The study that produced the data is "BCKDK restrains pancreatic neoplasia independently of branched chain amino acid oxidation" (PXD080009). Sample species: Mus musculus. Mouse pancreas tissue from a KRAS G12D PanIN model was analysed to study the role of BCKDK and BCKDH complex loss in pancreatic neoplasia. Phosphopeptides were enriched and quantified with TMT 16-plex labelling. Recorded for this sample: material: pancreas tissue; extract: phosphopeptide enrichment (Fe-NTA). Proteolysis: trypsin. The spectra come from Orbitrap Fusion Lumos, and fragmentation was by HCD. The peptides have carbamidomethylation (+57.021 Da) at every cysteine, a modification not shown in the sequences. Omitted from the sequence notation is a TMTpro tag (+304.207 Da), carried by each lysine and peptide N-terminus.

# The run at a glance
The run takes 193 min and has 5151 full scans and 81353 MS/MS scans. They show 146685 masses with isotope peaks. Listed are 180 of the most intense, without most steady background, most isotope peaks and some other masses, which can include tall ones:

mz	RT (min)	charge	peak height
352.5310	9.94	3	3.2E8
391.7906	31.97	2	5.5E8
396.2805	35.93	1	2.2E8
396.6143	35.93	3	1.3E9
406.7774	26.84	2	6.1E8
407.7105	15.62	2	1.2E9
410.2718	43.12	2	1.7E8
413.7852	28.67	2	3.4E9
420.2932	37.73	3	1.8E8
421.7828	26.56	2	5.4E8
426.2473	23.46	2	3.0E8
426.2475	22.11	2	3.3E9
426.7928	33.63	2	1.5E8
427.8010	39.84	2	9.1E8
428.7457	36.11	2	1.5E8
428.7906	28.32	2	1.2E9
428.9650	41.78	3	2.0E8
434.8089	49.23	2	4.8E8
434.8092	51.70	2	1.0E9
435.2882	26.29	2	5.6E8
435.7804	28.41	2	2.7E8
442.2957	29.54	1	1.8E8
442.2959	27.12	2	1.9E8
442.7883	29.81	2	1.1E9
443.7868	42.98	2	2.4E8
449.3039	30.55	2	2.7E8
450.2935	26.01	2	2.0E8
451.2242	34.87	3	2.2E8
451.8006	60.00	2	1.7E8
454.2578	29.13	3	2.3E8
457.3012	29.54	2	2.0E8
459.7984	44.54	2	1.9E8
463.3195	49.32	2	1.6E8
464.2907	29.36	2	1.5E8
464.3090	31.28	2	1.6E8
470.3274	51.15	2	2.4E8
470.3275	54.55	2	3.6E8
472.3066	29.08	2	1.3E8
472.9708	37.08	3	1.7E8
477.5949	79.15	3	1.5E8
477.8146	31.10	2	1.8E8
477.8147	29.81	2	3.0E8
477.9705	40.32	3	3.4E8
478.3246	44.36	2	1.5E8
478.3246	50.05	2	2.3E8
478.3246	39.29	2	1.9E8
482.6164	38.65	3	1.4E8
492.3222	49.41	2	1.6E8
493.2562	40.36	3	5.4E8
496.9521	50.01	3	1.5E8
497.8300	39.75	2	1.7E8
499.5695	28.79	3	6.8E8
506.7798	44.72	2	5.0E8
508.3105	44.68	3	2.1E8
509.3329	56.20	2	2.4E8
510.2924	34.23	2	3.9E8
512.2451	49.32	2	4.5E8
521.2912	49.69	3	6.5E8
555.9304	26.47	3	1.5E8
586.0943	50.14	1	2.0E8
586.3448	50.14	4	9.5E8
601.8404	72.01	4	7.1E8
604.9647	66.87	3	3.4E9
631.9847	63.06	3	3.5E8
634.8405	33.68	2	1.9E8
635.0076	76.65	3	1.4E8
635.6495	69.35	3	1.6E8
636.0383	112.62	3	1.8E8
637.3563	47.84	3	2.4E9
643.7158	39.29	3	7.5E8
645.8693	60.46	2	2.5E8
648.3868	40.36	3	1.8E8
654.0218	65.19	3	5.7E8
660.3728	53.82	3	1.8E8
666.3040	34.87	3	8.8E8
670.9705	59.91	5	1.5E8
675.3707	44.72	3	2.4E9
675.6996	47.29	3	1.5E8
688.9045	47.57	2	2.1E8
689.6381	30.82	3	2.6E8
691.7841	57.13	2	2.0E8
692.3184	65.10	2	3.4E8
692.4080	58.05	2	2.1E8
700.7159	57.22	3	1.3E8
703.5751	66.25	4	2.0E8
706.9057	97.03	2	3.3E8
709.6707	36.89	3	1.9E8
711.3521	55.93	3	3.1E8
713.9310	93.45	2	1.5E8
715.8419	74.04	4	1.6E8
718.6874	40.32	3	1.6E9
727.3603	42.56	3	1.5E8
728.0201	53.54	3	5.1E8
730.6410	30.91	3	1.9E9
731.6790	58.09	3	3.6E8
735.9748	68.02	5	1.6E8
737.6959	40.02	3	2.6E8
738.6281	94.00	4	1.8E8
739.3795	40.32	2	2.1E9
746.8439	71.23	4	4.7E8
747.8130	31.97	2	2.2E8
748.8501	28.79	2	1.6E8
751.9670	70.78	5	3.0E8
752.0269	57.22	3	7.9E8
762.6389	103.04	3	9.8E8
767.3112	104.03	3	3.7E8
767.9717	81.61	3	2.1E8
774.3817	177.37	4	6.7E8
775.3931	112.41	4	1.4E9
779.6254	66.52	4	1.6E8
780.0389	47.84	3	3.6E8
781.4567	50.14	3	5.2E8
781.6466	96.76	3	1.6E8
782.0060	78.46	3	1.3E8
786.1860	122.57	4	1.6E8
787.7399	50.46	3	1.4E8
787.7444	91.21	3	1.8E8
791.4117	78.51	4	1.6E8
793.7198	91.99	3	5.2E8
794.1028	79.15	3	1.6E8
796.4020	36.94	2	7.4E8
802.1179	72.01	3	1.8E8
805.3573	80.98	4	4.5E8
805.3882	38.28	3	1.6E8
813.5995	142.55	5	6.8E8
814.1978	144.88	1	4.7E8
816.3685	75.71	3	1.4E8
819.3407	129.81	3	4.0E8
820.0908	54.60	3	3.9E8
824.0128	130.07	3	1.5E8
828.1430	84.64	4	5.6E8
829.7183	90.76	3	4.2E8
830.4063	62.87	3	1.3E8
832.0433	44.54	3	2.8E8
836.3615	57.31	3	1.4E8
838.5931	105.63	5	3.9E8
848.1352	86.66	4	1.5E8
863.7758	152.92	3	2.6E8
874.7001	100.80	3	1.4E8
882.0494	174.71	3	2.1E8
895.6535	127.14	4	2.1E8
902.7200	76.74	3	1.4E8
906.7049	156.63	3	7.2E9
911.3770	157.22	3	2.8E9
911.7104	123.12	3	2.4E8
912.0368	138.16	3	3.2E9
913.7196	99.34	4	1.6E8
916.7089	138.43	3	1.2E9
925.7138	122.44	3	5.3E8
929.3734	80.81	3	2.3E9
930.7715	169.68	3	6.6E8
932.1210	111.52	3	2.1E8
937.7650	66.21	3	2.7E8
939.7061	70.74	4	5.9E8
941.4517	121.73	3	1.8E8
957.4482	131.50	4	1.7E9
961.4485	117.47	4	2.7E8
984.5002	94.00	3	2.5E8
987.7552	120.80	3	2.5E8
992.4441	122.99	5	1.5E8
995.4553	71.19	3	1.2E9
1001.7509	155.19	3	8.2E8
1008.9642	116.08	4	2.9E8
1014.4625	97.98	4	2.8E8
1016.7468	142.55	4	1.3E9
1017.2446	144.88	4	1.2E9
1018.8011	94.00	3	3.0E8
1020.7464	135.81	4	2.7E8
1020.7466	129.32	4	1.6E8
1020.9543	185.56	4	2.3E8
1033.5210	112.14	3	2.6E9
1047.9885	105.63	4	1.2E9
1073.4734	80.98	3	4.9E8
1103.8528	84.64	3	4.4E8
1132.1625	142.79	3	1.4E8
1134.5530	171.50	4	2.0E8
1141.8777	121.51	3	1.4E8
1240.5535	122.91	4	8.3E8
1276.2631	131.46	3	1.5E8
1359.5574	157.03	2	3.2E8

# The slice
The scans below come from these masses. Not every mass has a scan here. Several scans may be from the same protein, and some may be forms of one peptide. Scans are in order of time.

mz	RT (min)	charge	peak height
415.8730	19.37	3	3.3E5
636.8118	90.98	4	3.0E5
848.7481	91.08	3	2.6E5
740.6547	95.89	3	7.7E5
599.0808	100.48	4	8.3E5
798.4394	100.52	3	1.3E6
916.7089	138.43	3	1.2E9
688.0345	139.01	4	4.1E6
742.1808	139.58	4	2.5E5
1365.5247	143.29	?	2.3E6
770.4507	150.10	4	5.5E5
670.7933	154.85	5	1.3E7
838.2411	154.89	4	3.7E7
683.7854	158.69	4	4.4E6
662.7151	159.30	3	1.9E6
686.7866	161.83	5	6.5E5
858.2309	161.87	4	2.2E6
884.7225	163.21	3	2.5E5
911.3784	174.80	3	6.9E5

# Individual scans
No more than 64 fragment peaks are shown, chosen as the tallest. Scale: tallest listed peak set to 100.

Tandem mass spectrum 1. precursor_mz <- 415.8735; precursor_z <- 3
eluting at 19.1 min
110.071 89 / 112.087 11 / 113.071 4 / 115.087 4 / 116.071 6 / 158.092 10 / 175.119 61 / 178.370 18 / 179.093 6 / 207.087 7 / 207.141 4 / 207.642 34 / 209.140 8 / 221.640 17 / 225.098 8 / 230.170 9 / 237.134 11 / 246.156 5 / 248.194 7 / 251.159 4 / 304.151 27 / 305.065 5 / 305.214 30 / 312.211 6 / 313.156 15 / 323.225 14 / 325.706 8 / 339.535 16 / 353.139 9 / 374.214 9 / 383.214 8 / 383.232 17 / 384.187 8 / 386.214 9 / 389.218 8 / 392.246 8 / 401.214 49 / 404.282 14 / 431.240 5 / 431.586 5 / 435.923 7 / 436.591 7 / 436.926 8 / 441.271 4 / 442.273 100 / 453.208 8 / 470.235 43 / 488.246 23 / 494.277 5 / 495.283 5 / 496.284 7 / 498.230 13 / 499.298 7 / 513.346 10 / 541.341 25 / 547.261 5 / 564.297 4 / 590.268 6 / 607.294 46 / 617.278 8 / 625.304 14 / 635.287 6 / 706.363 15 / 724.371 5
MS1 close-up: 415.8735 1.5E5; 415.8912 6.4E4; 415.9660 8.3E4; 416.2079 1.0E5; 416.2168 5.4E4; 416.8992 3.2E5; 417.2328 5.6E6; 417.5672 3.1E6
Explained peaks:
110.071 Imm-H
112.087 Imm-R-NH3
158.092 y1-NH3
175.119 y1
209.140 internal-VH-CO
221.640 b1^2+
237.134 internal-VH
304.151 y5-H3PO4^2+
305.065 internal-HS[Phospho]
305.214 tag ion
353.139 y5^2+
374.214 b4-H3PO4^2+
383.214 precursor-H3PO4^3+
384.187 y3-NH3
401.214 y3
442.273 b1
470.235 y4-H3PO4
513.346 a2
541.341 b2
607.294 y5-H3PO4
706.363 y6-H3PO4
Top candidate: HVHS[Phospho]PER (0.98)
Protein: VWFA and cache domain-containing protein 1 (Cachd1, Q6PDJ1)

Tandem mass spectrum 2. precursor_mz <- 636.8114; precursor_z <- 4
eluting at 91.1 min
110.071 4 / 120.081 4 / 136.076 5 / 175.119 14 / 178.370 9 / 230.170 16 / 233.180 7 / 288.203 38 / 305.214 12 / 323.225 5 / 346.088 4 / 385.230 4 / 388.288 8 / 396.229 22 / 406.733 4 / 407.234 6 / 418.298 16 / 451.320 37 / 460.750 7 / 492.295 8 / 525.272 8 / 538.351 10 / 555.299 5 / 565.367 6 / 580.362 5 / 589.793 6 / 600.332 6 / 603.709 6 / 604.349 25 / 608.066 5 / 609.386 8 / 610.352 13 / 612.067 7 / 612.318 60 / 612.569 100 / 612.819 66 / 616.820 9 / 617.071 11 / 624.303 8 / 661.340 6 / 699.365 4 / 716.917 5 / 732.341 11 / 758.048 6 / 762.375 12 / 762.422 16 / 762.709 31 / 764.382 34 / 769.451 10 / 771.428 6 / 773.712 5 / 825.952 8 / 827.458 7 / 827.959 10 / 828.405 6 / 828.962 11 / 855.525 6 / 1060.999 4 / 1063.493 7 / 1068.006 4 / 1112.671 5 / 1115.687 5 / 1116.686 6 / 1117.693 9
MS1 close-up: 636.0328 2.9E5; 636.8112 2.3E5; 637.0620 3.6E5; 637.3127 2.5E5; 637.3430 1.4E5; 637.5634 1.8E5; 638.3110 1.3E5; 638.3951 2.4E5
Explained peaks:
120.081 Imm-F
175.119 y1
305.214 tag ion
396.229 y6^2+
460.750 y7^2+
492.295 b3^2+
525.272 y8^2+
589.793 y9^2+
600.332 b5^2+
612.318 precursor-H3PO4^4+
612.569 precursor-H3PO4^4+ iso1
612.819 precursor-H3PO4^4+ iso2
624.303 y10-H3PO4^2+
661.340 y5-NH3
699.365 b7-H3PO4^2+
732.341 y12-H3PO4^2+
828.405 b9-H3PO4^2+
Top candidate: MKDTDS[Phospho]EEEIREAFR (0.98)
Protein: Calmodulin-1 (Calm1, P0DP26) (or a close relative)

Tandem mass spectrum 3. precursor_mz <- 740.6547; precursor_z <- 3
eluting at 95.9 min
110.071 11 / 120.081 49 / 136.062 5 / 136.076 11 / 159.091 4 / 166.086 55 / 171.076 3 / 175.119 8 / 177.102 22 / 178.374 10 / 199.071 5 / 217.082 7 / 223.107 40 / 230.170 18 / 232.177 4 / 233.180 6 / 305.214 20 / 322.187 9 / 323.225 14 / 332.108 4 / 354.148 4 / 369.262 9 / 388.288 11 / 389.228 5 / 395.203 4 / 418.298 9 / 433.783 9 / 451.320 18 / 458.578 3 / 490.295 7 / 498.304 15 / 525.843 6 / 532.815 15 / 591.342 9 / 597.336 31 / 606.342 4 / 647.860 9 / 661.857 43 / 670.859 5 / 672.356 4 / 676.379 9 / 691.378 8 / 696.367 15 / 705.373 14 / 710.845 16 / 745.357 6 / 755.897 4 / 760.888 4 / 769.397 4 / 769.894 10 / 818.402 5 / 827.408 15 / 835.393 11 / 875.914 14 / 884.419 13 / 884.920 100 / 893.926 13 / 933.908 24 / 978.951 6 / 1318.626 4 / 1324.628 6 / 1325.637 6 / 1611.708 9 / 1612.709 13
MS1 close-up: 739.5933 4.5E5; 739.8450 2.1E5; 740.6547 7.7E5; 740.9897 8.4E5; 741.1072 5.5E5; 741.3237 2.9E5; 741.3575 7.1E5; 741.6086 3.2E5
Explained peaks:
120.081 Imm-F
166.086 y1
199.071 internal-ES-H2O
217.082 internal-ES
223.107 y2
305.214 tag ion
332.108 internal-SED
354.148 y3
369.262 b1^2+
433.783 b2^2+
498.304 b3^2+
532.815 b4-H3PO4^2+
597.336 b5-H3PO4^2+
661.857 b6-H3PO4^2+
705.373 b7-H3PO4^2+
710.845 b6^2+
745.357 b7-H2O^2+
769.894 b8-H3PO4^2+
827.408 b9-H3PO4^2+
884.920 b10-H3PO4^2+
933.908 b10^2+
978.951 b12-H3PO4^2+
Top candidate: KEES[Phospho]EESEDDMGF (0.99)
Protein: Large ribosomal subunit protein P1 (Rplp1, P47955)

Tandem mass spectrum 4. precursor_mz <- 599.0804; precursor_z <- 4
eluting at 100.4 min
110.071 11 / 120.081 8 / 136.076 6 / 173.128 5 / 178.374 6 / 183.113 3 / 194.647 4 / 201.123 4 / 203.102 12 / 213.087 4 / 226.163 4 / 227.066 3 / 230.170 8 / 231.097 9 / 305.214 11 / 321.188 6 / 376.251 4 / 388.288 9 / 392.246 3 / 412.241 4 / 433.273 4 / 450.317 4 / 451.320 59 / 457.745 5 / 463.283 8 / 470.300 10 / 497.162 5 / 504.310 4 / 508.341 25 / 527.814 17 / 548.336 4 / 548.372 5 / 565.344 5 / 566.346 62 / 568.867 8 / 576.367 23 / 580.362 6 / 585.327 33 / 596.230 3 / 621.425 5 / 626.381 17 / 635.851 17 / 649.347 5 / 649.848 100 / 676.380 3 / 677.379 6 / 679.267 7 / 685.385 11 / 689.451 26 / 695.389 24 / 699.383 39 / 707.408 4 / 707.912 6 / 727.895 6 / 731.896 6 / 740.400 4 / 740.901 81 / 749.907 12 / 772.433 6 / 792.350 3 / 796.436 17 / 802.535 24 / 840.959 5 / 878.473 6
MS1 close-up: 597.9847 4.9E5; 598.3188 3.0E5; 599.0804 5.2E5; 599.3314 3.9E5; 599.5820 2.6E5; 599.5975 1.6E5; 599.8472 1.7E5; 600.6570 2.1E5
Explained peaks:
110.071 Imm-H
173.128 internal-VT-CO
183.113 internal-VT-H2O
201.123 internal-VT
203.102 internal-TE-CO
213.087 internal-TE-H2O
226.163 y1^2+
231.097 internal-TE
305.214 tag ion
392.246 b1
451.320 y1
463.283 b2
470.300 b6^2+
497.162 internal-HDDE
527.814 b7^2+
548.336 y2-H2O
548.372 a3
566.346 y2
576.367 b3
585.327 b8^2+
649.848 b9^2+
677.379 y3-H2O
689.451 b4
695.389 y3
699.383 b10^2+
740.901 b11-H2O^2+
749.907 b11^2+
796.436 y4
802.535 b5
840.959 b13-H2O^2+
878.473 y5-NH3
Top candidate: SALILHDDEVTVTEDK (0.99)
Protein: Large ribosomal subunit protein P1 (Rplp1, P47955)

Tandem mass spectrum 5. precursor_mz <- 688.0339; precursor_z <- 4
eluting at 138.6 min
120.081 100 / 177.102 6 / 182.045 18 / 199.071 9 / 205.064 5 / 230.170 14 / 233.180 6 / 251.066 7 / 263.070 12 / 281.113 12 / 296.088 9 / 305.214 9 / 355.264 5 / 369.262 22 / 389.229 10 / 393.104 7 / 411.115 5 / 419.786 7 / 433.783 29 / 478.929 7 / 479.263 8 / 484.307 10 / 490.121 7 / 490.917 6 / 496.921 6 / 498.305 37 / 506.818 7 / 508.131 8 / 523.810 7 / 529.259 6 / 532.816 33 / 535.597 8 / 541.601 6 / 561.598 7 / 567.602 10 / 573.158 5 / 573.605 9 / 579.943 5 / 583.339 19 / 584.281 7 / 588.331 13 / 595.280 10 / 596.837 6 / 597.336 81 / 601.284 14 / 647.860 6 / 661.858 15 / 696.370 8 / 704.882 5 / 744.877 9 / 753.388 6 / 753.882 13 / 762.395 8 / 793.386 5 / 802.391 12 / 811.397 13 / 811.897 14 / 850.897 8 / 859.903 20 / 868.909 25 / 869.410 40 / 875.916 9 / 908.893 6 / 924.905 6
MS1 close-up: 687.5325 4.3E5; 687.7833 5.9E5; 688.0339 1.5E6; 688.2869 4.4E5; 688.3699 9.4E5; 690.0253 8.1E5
Explained peaks:
120.081 Imm-F
281.113 y2
305.214 tag ion
369.262 b1^2+
433.783 b2^2+
498.305 b3^2+
532.816 b4-H3PO4^2+
597.336 b5-H3PO4^2+
661.858 b6-H3PO4^2+
924.905 b10-H3PO4^2+
Top candidate: KEES[Phospho]EES[Phospho]EDDM[Oxidation]GFGLFD picked at isotope +1 (0.99)
Protein: Large ribosomal subunit protein P1 (Rplp1, P47955)

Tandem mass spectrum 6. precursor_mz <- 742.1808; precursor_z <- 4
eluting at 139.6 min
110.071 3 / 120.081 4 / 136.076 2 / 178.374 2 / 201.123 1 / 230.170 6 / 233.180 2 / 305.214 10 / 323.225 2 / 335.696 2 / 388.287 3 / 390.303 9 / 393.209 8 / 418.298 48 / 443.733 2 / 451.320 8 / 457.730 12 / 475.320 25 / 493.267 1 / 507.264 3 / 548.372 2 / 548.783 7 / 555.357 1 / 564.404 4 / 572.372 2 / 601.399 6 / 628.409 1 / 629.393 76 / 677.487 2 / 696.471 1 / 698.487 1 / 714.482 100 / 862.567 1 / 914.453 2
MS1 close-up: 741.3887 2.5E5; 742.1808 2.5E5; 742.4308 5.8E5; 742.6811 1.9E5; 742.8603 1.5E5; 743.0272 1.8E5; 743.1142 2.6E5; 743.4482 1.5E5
Explained peaks:
110.071 Imm-H
305.214 tag ion
335.696 b3^2+
390.303 a1
393.209 b4^2+
418.298 b1
451.320 y1
457.730 b5^2+
507.264 b6^2+
548.783 b7-H2O^2+
555.357 b2
564.404 y2
677.487 y3
862.567 y5
914.453 b5
Top candidate: LHDDEVTVTEDKINALIK (0.99)
Protein: Large ribosomal subunit protein P1 (Rplp1, P47955)

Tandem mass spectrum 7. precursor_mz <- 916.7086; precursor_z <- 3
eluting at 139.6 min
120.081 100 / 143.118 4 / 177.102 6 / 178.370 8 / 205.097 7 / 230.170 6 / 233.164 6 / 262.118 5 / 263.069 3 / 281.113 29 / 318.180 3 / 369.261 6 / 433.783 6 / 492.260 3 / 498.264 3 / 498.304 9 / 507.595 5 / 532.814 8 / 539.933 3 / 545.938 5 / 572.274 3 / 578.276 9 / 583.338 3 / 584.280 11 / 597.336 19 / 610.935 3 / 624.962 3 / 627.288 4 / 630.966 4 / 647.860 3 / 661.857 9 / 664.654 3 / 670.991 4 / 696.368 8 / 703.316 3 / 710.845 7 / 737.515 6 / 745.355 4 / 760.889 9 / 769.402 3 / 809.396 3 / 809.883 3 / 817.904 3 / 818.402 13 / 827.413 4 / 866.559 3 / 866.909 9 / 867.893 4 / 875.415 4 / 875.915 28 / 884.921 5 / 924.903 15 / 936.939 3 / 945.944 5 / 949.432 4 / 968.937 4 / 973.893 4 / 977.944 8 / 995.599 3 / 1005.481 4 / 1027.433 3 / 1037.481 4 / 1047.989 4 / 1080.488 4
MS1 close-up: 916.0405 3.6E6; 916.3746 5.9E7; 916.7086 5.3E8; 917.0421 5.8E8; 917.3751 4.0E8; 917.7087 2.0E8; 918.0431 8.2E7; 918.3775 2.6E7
Relative to scan 3, the neutral mass is about 528.16 Da heavier. Recurring here: that scan's b1^2+, b2^2+, b3^2+ and b6^2+.
Explained peaks:
120.081 Imm-F
177.102 internal-GF-CO
205.097 internal-GF
262.118 internal-GFG
263.069 internal-DM[Oxidation]
281.113 y2
318.180 internal-FGL
369.261 b1^2+
433.783 b2^2+
498.304 b3^2+
532.814 b4-H3PO4^2+
597.336 b5-H3PO4^2+
661.857 b6-H3PO4^2+
710.845 b6^2+
737.515 b1
745.355 b7-H3PO4^2+
809.883 b8-H3PO4^2+
866.559 b2
924.903 b10-H3PO4^2+
973.893 b10^2+
995.599 b3
Top candidate: KEES[Phospho]EES[Phospho]EDDM[Oxidation]GFGLFD (0.99)
Protein: Large ribosomal subunit protein P1 (Rplp1, P47955)

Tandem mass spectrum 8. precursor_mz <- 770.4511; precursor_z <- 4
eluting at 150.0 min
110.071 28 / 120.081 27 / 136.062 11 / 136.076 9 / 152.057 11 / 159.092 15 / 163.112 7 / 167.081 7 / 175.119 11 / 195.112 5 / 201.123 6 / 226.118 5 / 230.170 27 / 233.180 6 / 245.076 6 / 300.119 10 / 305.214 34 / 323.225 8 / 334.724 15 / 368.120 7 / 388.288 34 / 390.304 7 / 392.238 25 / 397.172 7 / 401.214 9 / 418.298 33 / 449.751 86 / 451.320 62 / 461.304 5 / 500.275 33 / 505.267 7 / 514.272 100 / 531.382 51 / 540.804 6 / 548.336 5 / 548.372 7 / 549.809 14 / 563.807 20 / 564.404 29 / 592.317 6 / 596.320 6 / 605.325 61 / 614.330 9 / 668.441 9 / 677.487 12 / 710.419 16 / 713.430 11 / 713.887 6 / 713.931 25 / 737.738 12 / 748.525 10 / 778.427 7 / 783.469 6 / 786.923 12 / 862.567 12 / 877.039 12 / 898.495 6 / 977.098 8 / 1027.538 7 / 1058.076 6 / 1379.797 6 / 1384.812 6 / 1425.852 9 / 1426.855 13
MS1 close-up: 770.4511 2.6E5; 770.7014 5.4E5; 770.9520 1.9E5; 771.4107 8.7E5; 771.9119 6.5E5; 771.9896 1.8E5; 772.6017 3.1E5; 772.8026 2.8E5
Relative to scan 6, the neutral mass is about 113.08 Da heavier. Recurring here: scan 6's b1, y1, y2, y3 and y5. Shifted by that mass, divided by the ion's charge: that scan's b2 to 668.441 (b3 here), b3^2+ to 392.238 (b4^2+ here), b4^2+ to 449.751 (b5^2+ here), b5 to 1027.538 (b6 here), b5^2+ to 514.272 (b6^2+ here).
Explained peaks:
110.071 Imm-H
201.123 internal-VT
245.076 internal-DE
305.214 tag ion
334.724 b3^2+
368.120 internal-HDD
390.304 a1
392.238 b4^2+
418.298 b1
449.751 b5^2+
451.320 y1
505.267 b6-H2O^2+
514.272 b6^2+
531.382 b2
548.336 internal-DK
563.807 b7^2+
564.404 y2
605.325 b8-H2O^2+
614.330 b8^2+
668.441 b3
677.487 y3
748.525 y4
778.427 internal-TEDK
783.469 b4
862.567 y5
877.039 y10^2+
898.495 b5
977.098 y12^2+
1027.538 b6
Top candidate: ILHDDEVTVTEDKINALIK (0.99)
Protein: Large ribosomal subunit protein P1 (Rplp1, P47955)

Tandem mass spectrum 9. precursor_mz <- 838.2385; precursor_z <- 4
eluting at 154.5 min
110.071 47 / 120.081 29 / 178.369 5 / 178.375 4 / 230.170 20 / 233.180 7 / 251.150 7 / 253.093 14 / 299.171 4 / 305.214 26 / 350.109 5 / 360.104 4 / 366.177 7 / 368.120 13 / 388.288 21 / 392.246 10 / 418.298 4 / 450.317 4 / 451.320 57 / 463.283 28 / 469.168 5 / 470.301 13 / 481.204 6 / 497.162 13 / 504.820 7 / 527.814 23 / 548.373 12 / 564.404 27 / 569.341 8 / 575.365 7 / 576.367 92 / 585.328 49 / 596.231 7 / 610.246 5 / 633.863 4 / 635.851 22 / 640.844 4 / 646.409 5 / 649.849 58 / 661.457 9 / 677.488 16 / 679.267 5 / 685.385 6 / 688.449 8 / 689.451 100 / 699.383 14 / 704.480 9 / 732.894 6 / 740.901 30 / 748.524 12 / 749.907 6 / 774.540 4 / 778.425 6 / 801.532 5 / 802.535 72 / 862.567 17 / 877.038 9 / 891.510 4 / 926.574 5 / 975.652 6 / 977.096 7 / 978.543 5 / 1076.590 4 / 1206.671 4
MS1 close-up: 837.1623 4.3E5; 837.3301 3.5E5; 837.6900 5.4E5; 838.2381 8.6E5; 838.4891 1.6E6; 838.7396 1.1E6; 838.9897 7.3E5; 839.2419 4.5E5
Relative to scan 8, the neutral mass is about 271.15 Da heavier. The peaks in common include that scan's y1, y2, y3, y4, y5, y10^2+ and y12^2+. Moved by the same mass, divided by the ion's charge: that scan's b1 to 689.451 (b4 here), b2 to 802.535 (b5 here), b3^2+ to 470.301 (b6^2+ here), b4^2+ to 527.814 (b7^2+ here), b5^2+ to 585.328 (b8^2+ here).
Explained peaks:
110.071 Imm-H
251.150 internal-LH
253.093 internal-HD
299.171 internal-INA
305.214 tag ion
360.104 internal-DDE
366.177 internal-LHD
368.120 internal-HDD
392.246 b1
451.320 y1
463.283 b2
470.301 b6^2+
481.204 internal-LHDD
497.162 internal-HDDE
527.814 b7^2+
548.373 a3
564.404 y2
576.367 b3
585.328 b8^2+
640.844 b9-H2O^2+
649.849 b9^2+
661.457 a4
677.488 y3
689.451 b4
699.383 b10^2+
704.480 y7^2+
740.901 b11-H2O^2+
748.524 y4
749.907 b11^2+
774.540 a5
778.425 internal-TEDK
802.535 b5
862.567 y5
877.038 y10^2+
926.574 y11^2+
975.652 y6
977.096 y12^2+
Top candidate: SALILHDDEVTVTEDKINALIK (0.99)
Protein: Large ribosomal subunit protein P1 (Rplp1, P47955)

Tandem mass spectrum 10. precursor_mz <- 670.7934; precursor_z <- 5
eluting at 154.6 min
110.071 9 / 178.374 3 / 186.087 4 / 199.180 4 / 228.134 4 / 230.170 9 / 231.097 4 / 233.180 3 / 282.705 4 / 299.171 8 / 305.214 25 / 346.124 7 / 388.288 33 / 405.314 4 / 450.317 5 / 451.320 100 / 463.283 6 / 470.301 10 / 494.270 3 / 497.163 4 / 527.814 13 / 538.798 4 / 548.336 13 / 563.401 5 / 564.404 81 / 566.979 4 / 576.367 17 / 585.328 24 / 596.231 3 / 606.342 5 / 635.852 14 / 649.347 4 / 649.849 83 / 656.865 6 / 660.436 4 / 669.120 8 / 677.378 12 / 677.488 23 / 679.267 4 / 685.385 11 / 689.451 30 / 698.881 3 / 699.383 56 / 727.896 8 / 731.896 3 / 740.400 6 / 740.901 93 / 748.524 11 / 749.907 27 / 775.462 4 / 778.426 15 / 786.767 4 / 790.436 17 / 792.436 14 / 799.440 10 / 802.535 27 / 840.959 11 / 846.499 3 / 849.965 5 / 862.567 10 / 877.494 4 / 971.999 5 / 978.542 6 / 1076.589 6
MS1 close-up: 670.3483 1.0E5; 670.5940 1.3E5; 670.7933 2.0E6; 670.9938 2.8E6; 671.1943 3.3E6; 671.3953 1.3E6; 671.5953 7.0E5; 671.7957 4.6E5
Same neutral mass as scan 9, in a different charge state and at about the same time. Shared peaks include scan 9's b9^2+, b10^2+, b11^2+, y1, y2, y3, y4 and y5.
Explained peaks:
110.071 Imm-H
186.087 internal-NA
228.134 internal-IN
231.097 internal-TE
282.705 y2^2+
299.171 internal-INA
305.214 tag ion
346.124 internal-TED
451.320 y1
463.283 b2
470.301 b6^2+
497.163 internal-HDDE
527.814 b7^2+
548.336 internal-DK
564.404 y2
576.367 b3
585.328 b8^2+
649.849 b9^2+
660.436 internal-KIN
677.378 internal-EDK
677.488 y3
689.451 b4
699.383 b10^2+
740.901 b11-H2O^2+
748.524 y4
749.907 b11^2+
775.462 internal-DKIN
778.426 internal-TEDK
790.436 b12-H2O^2+
792.436 b16^3+
799.440 b12^2+
802.535 b5
840.959 b13-H2O^2+
849.965 b13^2+
862.567 y5
971.999 b15^2+
Top candidate: SALILHDDEVTVTEDKINALIK (0.99)
Protein: Large ribosomal subunit protein P1 (Rplp1, P47955)

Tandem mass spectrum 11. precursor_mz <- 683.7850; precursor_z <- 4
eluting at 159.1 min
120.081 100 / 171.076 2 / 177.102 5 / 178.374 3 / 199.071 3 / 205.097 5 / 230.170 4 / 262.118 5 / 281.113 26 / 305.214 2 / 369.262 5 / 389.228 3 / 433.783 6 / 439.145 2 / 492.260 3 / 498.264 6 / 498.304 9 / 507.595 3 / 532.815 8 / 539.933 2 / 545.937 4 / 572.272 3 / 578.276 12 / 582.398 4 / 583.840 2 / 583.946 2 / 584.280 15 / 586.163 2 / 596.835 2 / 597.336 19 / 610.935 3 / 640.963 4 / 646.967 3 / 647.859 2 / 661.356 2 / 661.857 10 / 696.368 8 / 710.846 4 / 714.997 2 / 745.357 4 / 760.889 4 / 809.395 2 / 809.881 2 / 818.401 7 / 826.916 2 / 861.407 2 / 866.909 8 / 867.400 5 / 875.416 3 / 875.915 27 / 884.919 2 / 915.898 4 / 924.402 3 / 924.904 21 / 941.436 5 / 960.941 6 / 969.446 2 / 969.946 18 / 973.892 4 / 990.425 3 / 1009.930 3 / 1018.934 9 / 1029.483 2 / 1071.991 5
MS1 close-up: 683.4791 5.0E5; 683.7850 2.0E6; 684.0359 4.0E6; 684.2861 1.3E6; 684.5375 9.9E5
Against scan 7, this peptide measures about 15.99 Da lighter. Shared peaks include scan 7's b1^2+, b2^2+, b3^2+, b6^2+, b10^2+ and y2.
Explained peaks:
120.081 Imm-F
177.102 internal-GF-CO
205.097 internal-GF
262.118 internal-GFG
281.113 y2
305.214 tag ion
369.262 b1^2+
433.783 b2^2+
498.304 b3^2+
532.815 b4-H3PO4^2+
597.336 b5-H3PO4^2+
661.857 b6-H3PO4^2+
710.846 b6^2+
745.357 b7-H3PO4^2+
809.881 b8-H3PO4^2+
924.904 b10-H3PO4^2+
973.892 b10^2+
990.425 b11-H3PO4^2+
1018.934 b12-H3PO4^2+
Top candidate: KEES[Phospho]EES[Phospho]EDDMGFGLFD (0.99)
Protein: Large ribosomal subunit protein P1 (Rplp1, P47955)

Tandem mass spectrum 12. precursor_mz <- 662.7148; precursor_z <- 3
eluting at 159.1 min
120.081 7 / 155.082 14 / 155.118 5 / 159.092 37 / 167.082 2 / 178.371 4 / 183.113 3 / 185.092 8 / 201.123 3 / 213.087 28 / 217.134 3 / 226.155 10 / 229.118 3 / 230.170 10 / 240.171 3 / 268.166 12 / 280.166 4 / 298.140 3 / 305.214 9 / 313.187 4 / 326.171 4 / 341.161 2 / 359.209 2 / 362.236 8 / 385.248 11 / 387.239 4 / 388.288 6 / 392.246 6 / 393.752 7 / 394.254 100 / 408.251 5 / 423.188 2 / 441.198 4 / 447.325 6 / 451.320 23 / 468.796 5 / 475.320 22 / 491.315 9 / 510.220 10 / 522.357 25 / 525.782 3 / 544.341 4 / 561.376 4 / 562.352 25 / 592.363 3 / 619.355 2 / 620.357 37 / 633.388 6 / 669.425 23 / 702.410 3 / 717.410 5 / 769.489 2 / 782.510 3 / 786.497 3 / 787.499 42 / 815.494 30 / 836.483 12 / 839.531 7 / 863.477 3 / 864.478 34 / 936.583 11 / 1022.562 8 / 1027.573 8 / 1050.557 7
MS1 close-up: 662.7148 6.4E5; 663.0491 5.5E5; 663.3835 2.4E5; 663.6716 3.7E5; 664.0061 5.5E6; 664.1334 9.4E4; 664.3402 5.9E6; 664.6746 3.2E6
Explained peaks:
120.081 Imm-F
159.092 Imm-W
268.166 internal-PGL
305.214 tag ion
326.171 internal-VEP
341.161 internal-WPG
392.246 b1
451.320 y1
468.796 y6^2+
491.315 b2
522.357 y2
592.363 a3
620.357 b3
669.425 y3
717.410 b4
782.510 y4
836.483 a5
839.531 y5
864.478 b5
936.583 y6
1022.562 a6
1050.557 b6
Top candidate: SVEPFWPGLFAK (0.99)
Protein: Large ribosomal subunit protein P1 (Rplp1, P47955)

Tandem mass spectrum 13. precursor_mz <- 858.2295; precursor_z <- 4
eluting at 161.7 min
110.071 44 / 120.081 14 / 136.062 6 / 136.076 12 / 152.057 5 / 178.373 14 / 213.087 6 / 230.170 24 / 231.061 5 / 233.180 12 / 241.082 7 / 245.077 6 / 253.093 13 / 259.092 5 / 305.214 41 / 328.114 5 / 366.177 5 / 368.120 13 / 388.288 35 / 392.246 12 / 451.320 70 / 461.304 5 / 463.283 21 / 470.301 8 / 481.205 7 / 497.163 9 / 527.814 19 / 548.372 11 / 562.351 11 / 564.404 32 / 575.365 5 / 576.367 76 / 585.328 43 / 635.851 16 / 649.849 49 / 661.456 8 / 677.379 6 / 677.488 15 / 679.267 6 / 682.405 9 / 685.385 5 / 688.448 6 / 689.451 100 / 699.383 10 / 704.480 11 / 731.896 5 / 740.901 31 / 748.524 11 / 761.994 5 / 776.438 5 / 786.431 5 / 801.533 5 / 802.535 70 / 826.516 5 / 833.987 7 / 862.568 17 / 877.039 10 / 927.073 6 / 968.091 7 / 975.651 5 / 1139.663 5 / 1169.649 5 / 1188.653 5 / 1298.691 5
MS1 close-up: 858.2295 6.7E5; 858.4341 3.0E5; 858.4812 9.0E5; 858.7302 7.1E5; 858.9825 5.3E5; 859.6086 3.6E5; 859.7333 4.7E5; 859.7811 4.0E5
Against scan 10, this peptide measures about 79.96 Da heavier. Recurring here: that scan's b8^2+, b9^2+, b10^2+, y1, y2, y3, y4 and y5.
Explained peaks:
110.071 Imm-H
231.061 internal-DD
245.077 internal-DE
253.093 internal-HD
305.214 tag ion
366.177 internal-LHD
368.120 internal-HDD
392.246 b1
451.320 y1
463.283 b2
470.301 b6^2+
481.205 internal-LHDD
497.163 internal-HDDE
527.814 b7^2+
548.372 a3
564.404 y2
576.367 b3
585.328 b8^2+
649.849 b9^2+
661.456 a4
677.379 internal-EDK
677.488 y3
689.451 b4
699.383 b10^2+
704.480 y7^2+
740.901 b11-H3PO4^2+
748.524 y4
761.994 y8^2+
802.535 b5
826.516 y9^2+
862.568 y5
877.039 y10^2+
968.091 y12-H3PO4^2+
975.651 y6
1139.663 y15-H3PO4^2+
1169.649 b8
1188.653 y15^2+
1298.691 b9
Top candidate: SALILHDDEVT[Phospho]VTEDKINALIK (0.98)
Protein: Large ribosomal subunit protein P1 (Rplp1, P47955)

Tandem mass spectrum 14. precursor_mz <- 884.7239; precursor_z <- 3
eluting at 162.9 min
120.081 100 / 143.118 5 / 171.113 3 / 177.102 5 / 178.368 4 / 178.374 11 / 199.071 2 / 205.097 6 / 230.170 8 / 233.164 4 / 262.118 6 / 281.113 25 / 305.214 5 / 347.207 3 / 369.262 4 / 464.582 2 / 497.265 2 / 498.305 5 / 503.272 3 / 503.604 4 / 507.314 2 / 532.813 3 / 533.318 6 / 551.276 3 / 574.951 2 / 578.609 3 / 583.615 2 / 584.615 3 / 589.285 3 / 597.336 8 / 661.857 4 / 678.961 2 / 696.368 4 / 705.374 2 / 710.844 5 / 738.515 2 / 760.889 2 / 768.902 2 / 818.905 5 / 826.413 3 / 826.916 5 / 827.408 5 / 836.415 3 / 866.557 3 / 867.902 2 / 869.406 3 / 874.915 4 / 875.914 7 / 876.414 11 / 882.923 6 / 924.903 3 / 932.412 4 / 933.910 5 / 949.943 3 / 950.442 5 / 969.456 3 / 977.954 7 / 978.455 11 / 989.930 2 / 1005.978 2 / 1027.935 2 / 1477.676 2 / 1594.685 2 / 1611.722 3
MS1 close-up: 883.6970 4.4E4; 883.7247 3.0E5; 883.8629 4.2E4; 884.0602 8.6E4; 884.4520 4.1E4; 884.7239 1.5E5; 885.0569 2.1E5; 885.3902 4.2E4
Against scan 11, the neutral mass is about 79.96 Da lighter. Recurring here: scan 11's b1^2+, b3^2+, b6^2+ and y2. Moved by the same mass, divided by the ion's charge: scan 11's b10^2+ to 933.910.
Explained peaks:
120.081 Imm-F
143.118 internal-GL-CO
171.113 internal-GL
177.102 internal-GF-CO
205.097 internal-GF
262.118 internal-GFG
281.113 y2
305.214 tag ion
369.262 b1^2+
498.305 b3^2+
532.813 b4-H3PO4^2+
597.336 b5-H3PO4^2+
661.857 b6-H3PO4^2+
705.374 b7-H3PO4^2+
710.844 b6^2+
827.408 b9-H3PO4^2+
866.557 b2
924.903 b10-H2O^2+
933.910 b10^2+
950.442 b11-H3PO4^2+
1027.935 b12^2+
Top candidate: KEES[Phospho]EESEDDMGFGLFD (0.99)
Protein: Large ribosomal subunit protein P1 (Rplp1, P47955)

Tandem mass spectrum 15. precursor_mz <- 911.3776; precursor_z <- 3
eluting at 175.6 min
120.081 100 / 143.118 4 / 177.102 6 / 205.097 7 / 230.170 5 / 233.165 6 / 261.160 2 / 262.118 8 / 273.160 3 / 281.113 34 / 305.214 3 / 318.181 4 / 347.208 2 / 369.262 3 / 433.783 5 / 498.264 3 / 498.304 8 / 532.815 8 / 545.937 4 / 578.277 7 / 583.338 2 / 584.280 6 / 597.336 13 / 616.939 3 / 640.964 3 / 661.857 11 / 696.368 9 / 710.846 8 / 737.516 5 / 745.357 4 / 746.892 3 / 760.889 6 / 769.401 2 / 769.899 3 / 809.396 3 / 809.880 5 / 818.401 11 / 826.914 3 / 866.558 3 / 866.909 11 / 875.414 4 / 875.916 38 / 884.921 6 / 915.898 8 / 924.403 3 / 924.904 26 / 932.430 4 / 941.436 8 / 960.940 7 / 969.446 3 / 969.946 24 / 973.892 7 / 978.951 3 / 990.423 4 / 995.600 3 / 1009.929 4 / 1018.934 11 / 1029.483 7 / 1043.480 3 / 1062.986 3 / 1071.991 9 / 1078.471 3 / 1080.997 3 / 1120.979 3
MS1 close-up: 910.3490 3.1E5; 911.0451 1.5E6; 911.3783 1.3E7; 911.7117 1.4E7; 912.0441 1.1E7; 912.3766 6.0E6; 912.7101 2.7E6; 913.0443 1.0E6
The same neutral mass as scan 11, in a different charge state, but 17 min later. Recurring here: that scan's b1^2+, b2^2+, b3^2+, b6^2+, b10^2+ and y2.
Explained peaks:
120.081 Imm-F
177.102 internal-GF-CO
205.097 internal-GF
233.165 internal-LF-CO
261.160 internal-LF
262.118 internal-GFG
281.113 y2
305.214 tag ion
318.181 internal-FGL
369.262 b1^2+
433.783 b2^2+
498.304 b3^2+
532.815 b4-H3PO4^2+
597.336 b5-H3PO4^2+
661.857 b6-H3PO4^2+
710.846 b6^2+
737.516 b1
745.357 b7-H3PO4^2+
809.880 b8-H3PO4^2+
866.558 b2
924.904 b10-H3PO4^2+
973.892 b10^2+
990.423 b11-H3PO4^2+
995.600 b3
1018.934 b12-H3PO4^2+
1120.979 b14-H3PO4^2+
Top candidate: KEES[Phospho]EES[Phospho]EDDMGFGLFD (0.99)
Protein: Large ribosomal subunit protein P1 (Rplp1, P47955)

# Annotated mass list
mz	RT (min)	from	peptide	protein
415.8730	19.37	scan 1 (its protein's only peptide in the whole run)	HVHS[Phospho]PER	Cachd1 (rests on one peptide)
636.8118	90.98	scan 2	MKDTDS[Phospho]EEEIREAFR	Calm1 (or a close relative)
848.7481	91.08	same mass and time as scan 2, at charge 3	MKDTDS[Phospho]EEEIREAFR	Calm1 (or a close relative)
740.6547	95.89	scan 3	KEES[Phospho]EESEDDMGF	Rplp1
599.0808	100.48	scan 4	SALILHDDEVTVTEDK	Rplp1
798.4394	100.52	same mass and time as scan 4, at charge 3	SALILHDDEVTVTEDK	Rplp1
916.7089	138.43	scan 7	KEES[Phospho]EES[Phospho]EDDM[Oxidation]GFGLFD	Rplp1
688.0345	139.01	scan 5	KEES[Phospho]EES[Phospho]EDDM[Oxidation]GFGLFD picked at isotope +1	Rplp1
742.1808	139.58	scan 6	LHDDEVTVTEDKINALIK	Rplp1
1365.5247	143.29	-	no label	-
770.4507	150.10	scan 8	ILHDDEVTVTEDKINALIK	Rplp1
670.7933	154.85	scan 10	SALILHDDEVTVTEDKINALIK	Rplp1
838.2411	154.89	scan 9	SALILHDDEVTVTEDKINALIK	Rplp1
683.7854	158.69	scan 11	KEES[Phospho]EES[Phospho]EDDMGFGLFD	Rplp1
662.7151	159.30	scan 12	SVEPFWPGLFAK	Rplp1
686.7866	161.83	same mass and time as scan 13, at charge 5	SALILHDDEVT[Phospho]VTEDKINALIK	Rplp1
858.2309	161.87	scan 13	SALILHDDEVT[Phospho]VTEDKINALIK	Rplp1
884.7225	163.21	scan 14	KEES[Phospho]EESEDDMGFGLFD	Rplp1
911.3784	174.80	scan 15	KEES[Phospho]EES[Phospho]EDDMGFGLFD	Rplp1

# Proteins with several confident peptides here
- Scans 3, 4, 5, 6, 7, 8, 9, 10, 11, 12, 13, 14 and 15: 7 peptides of Large ribosomal subunit protein P1 (Rplp1, P47955). These scans cover residues 12-33, 38-49 and 98-114 of its 114 residues.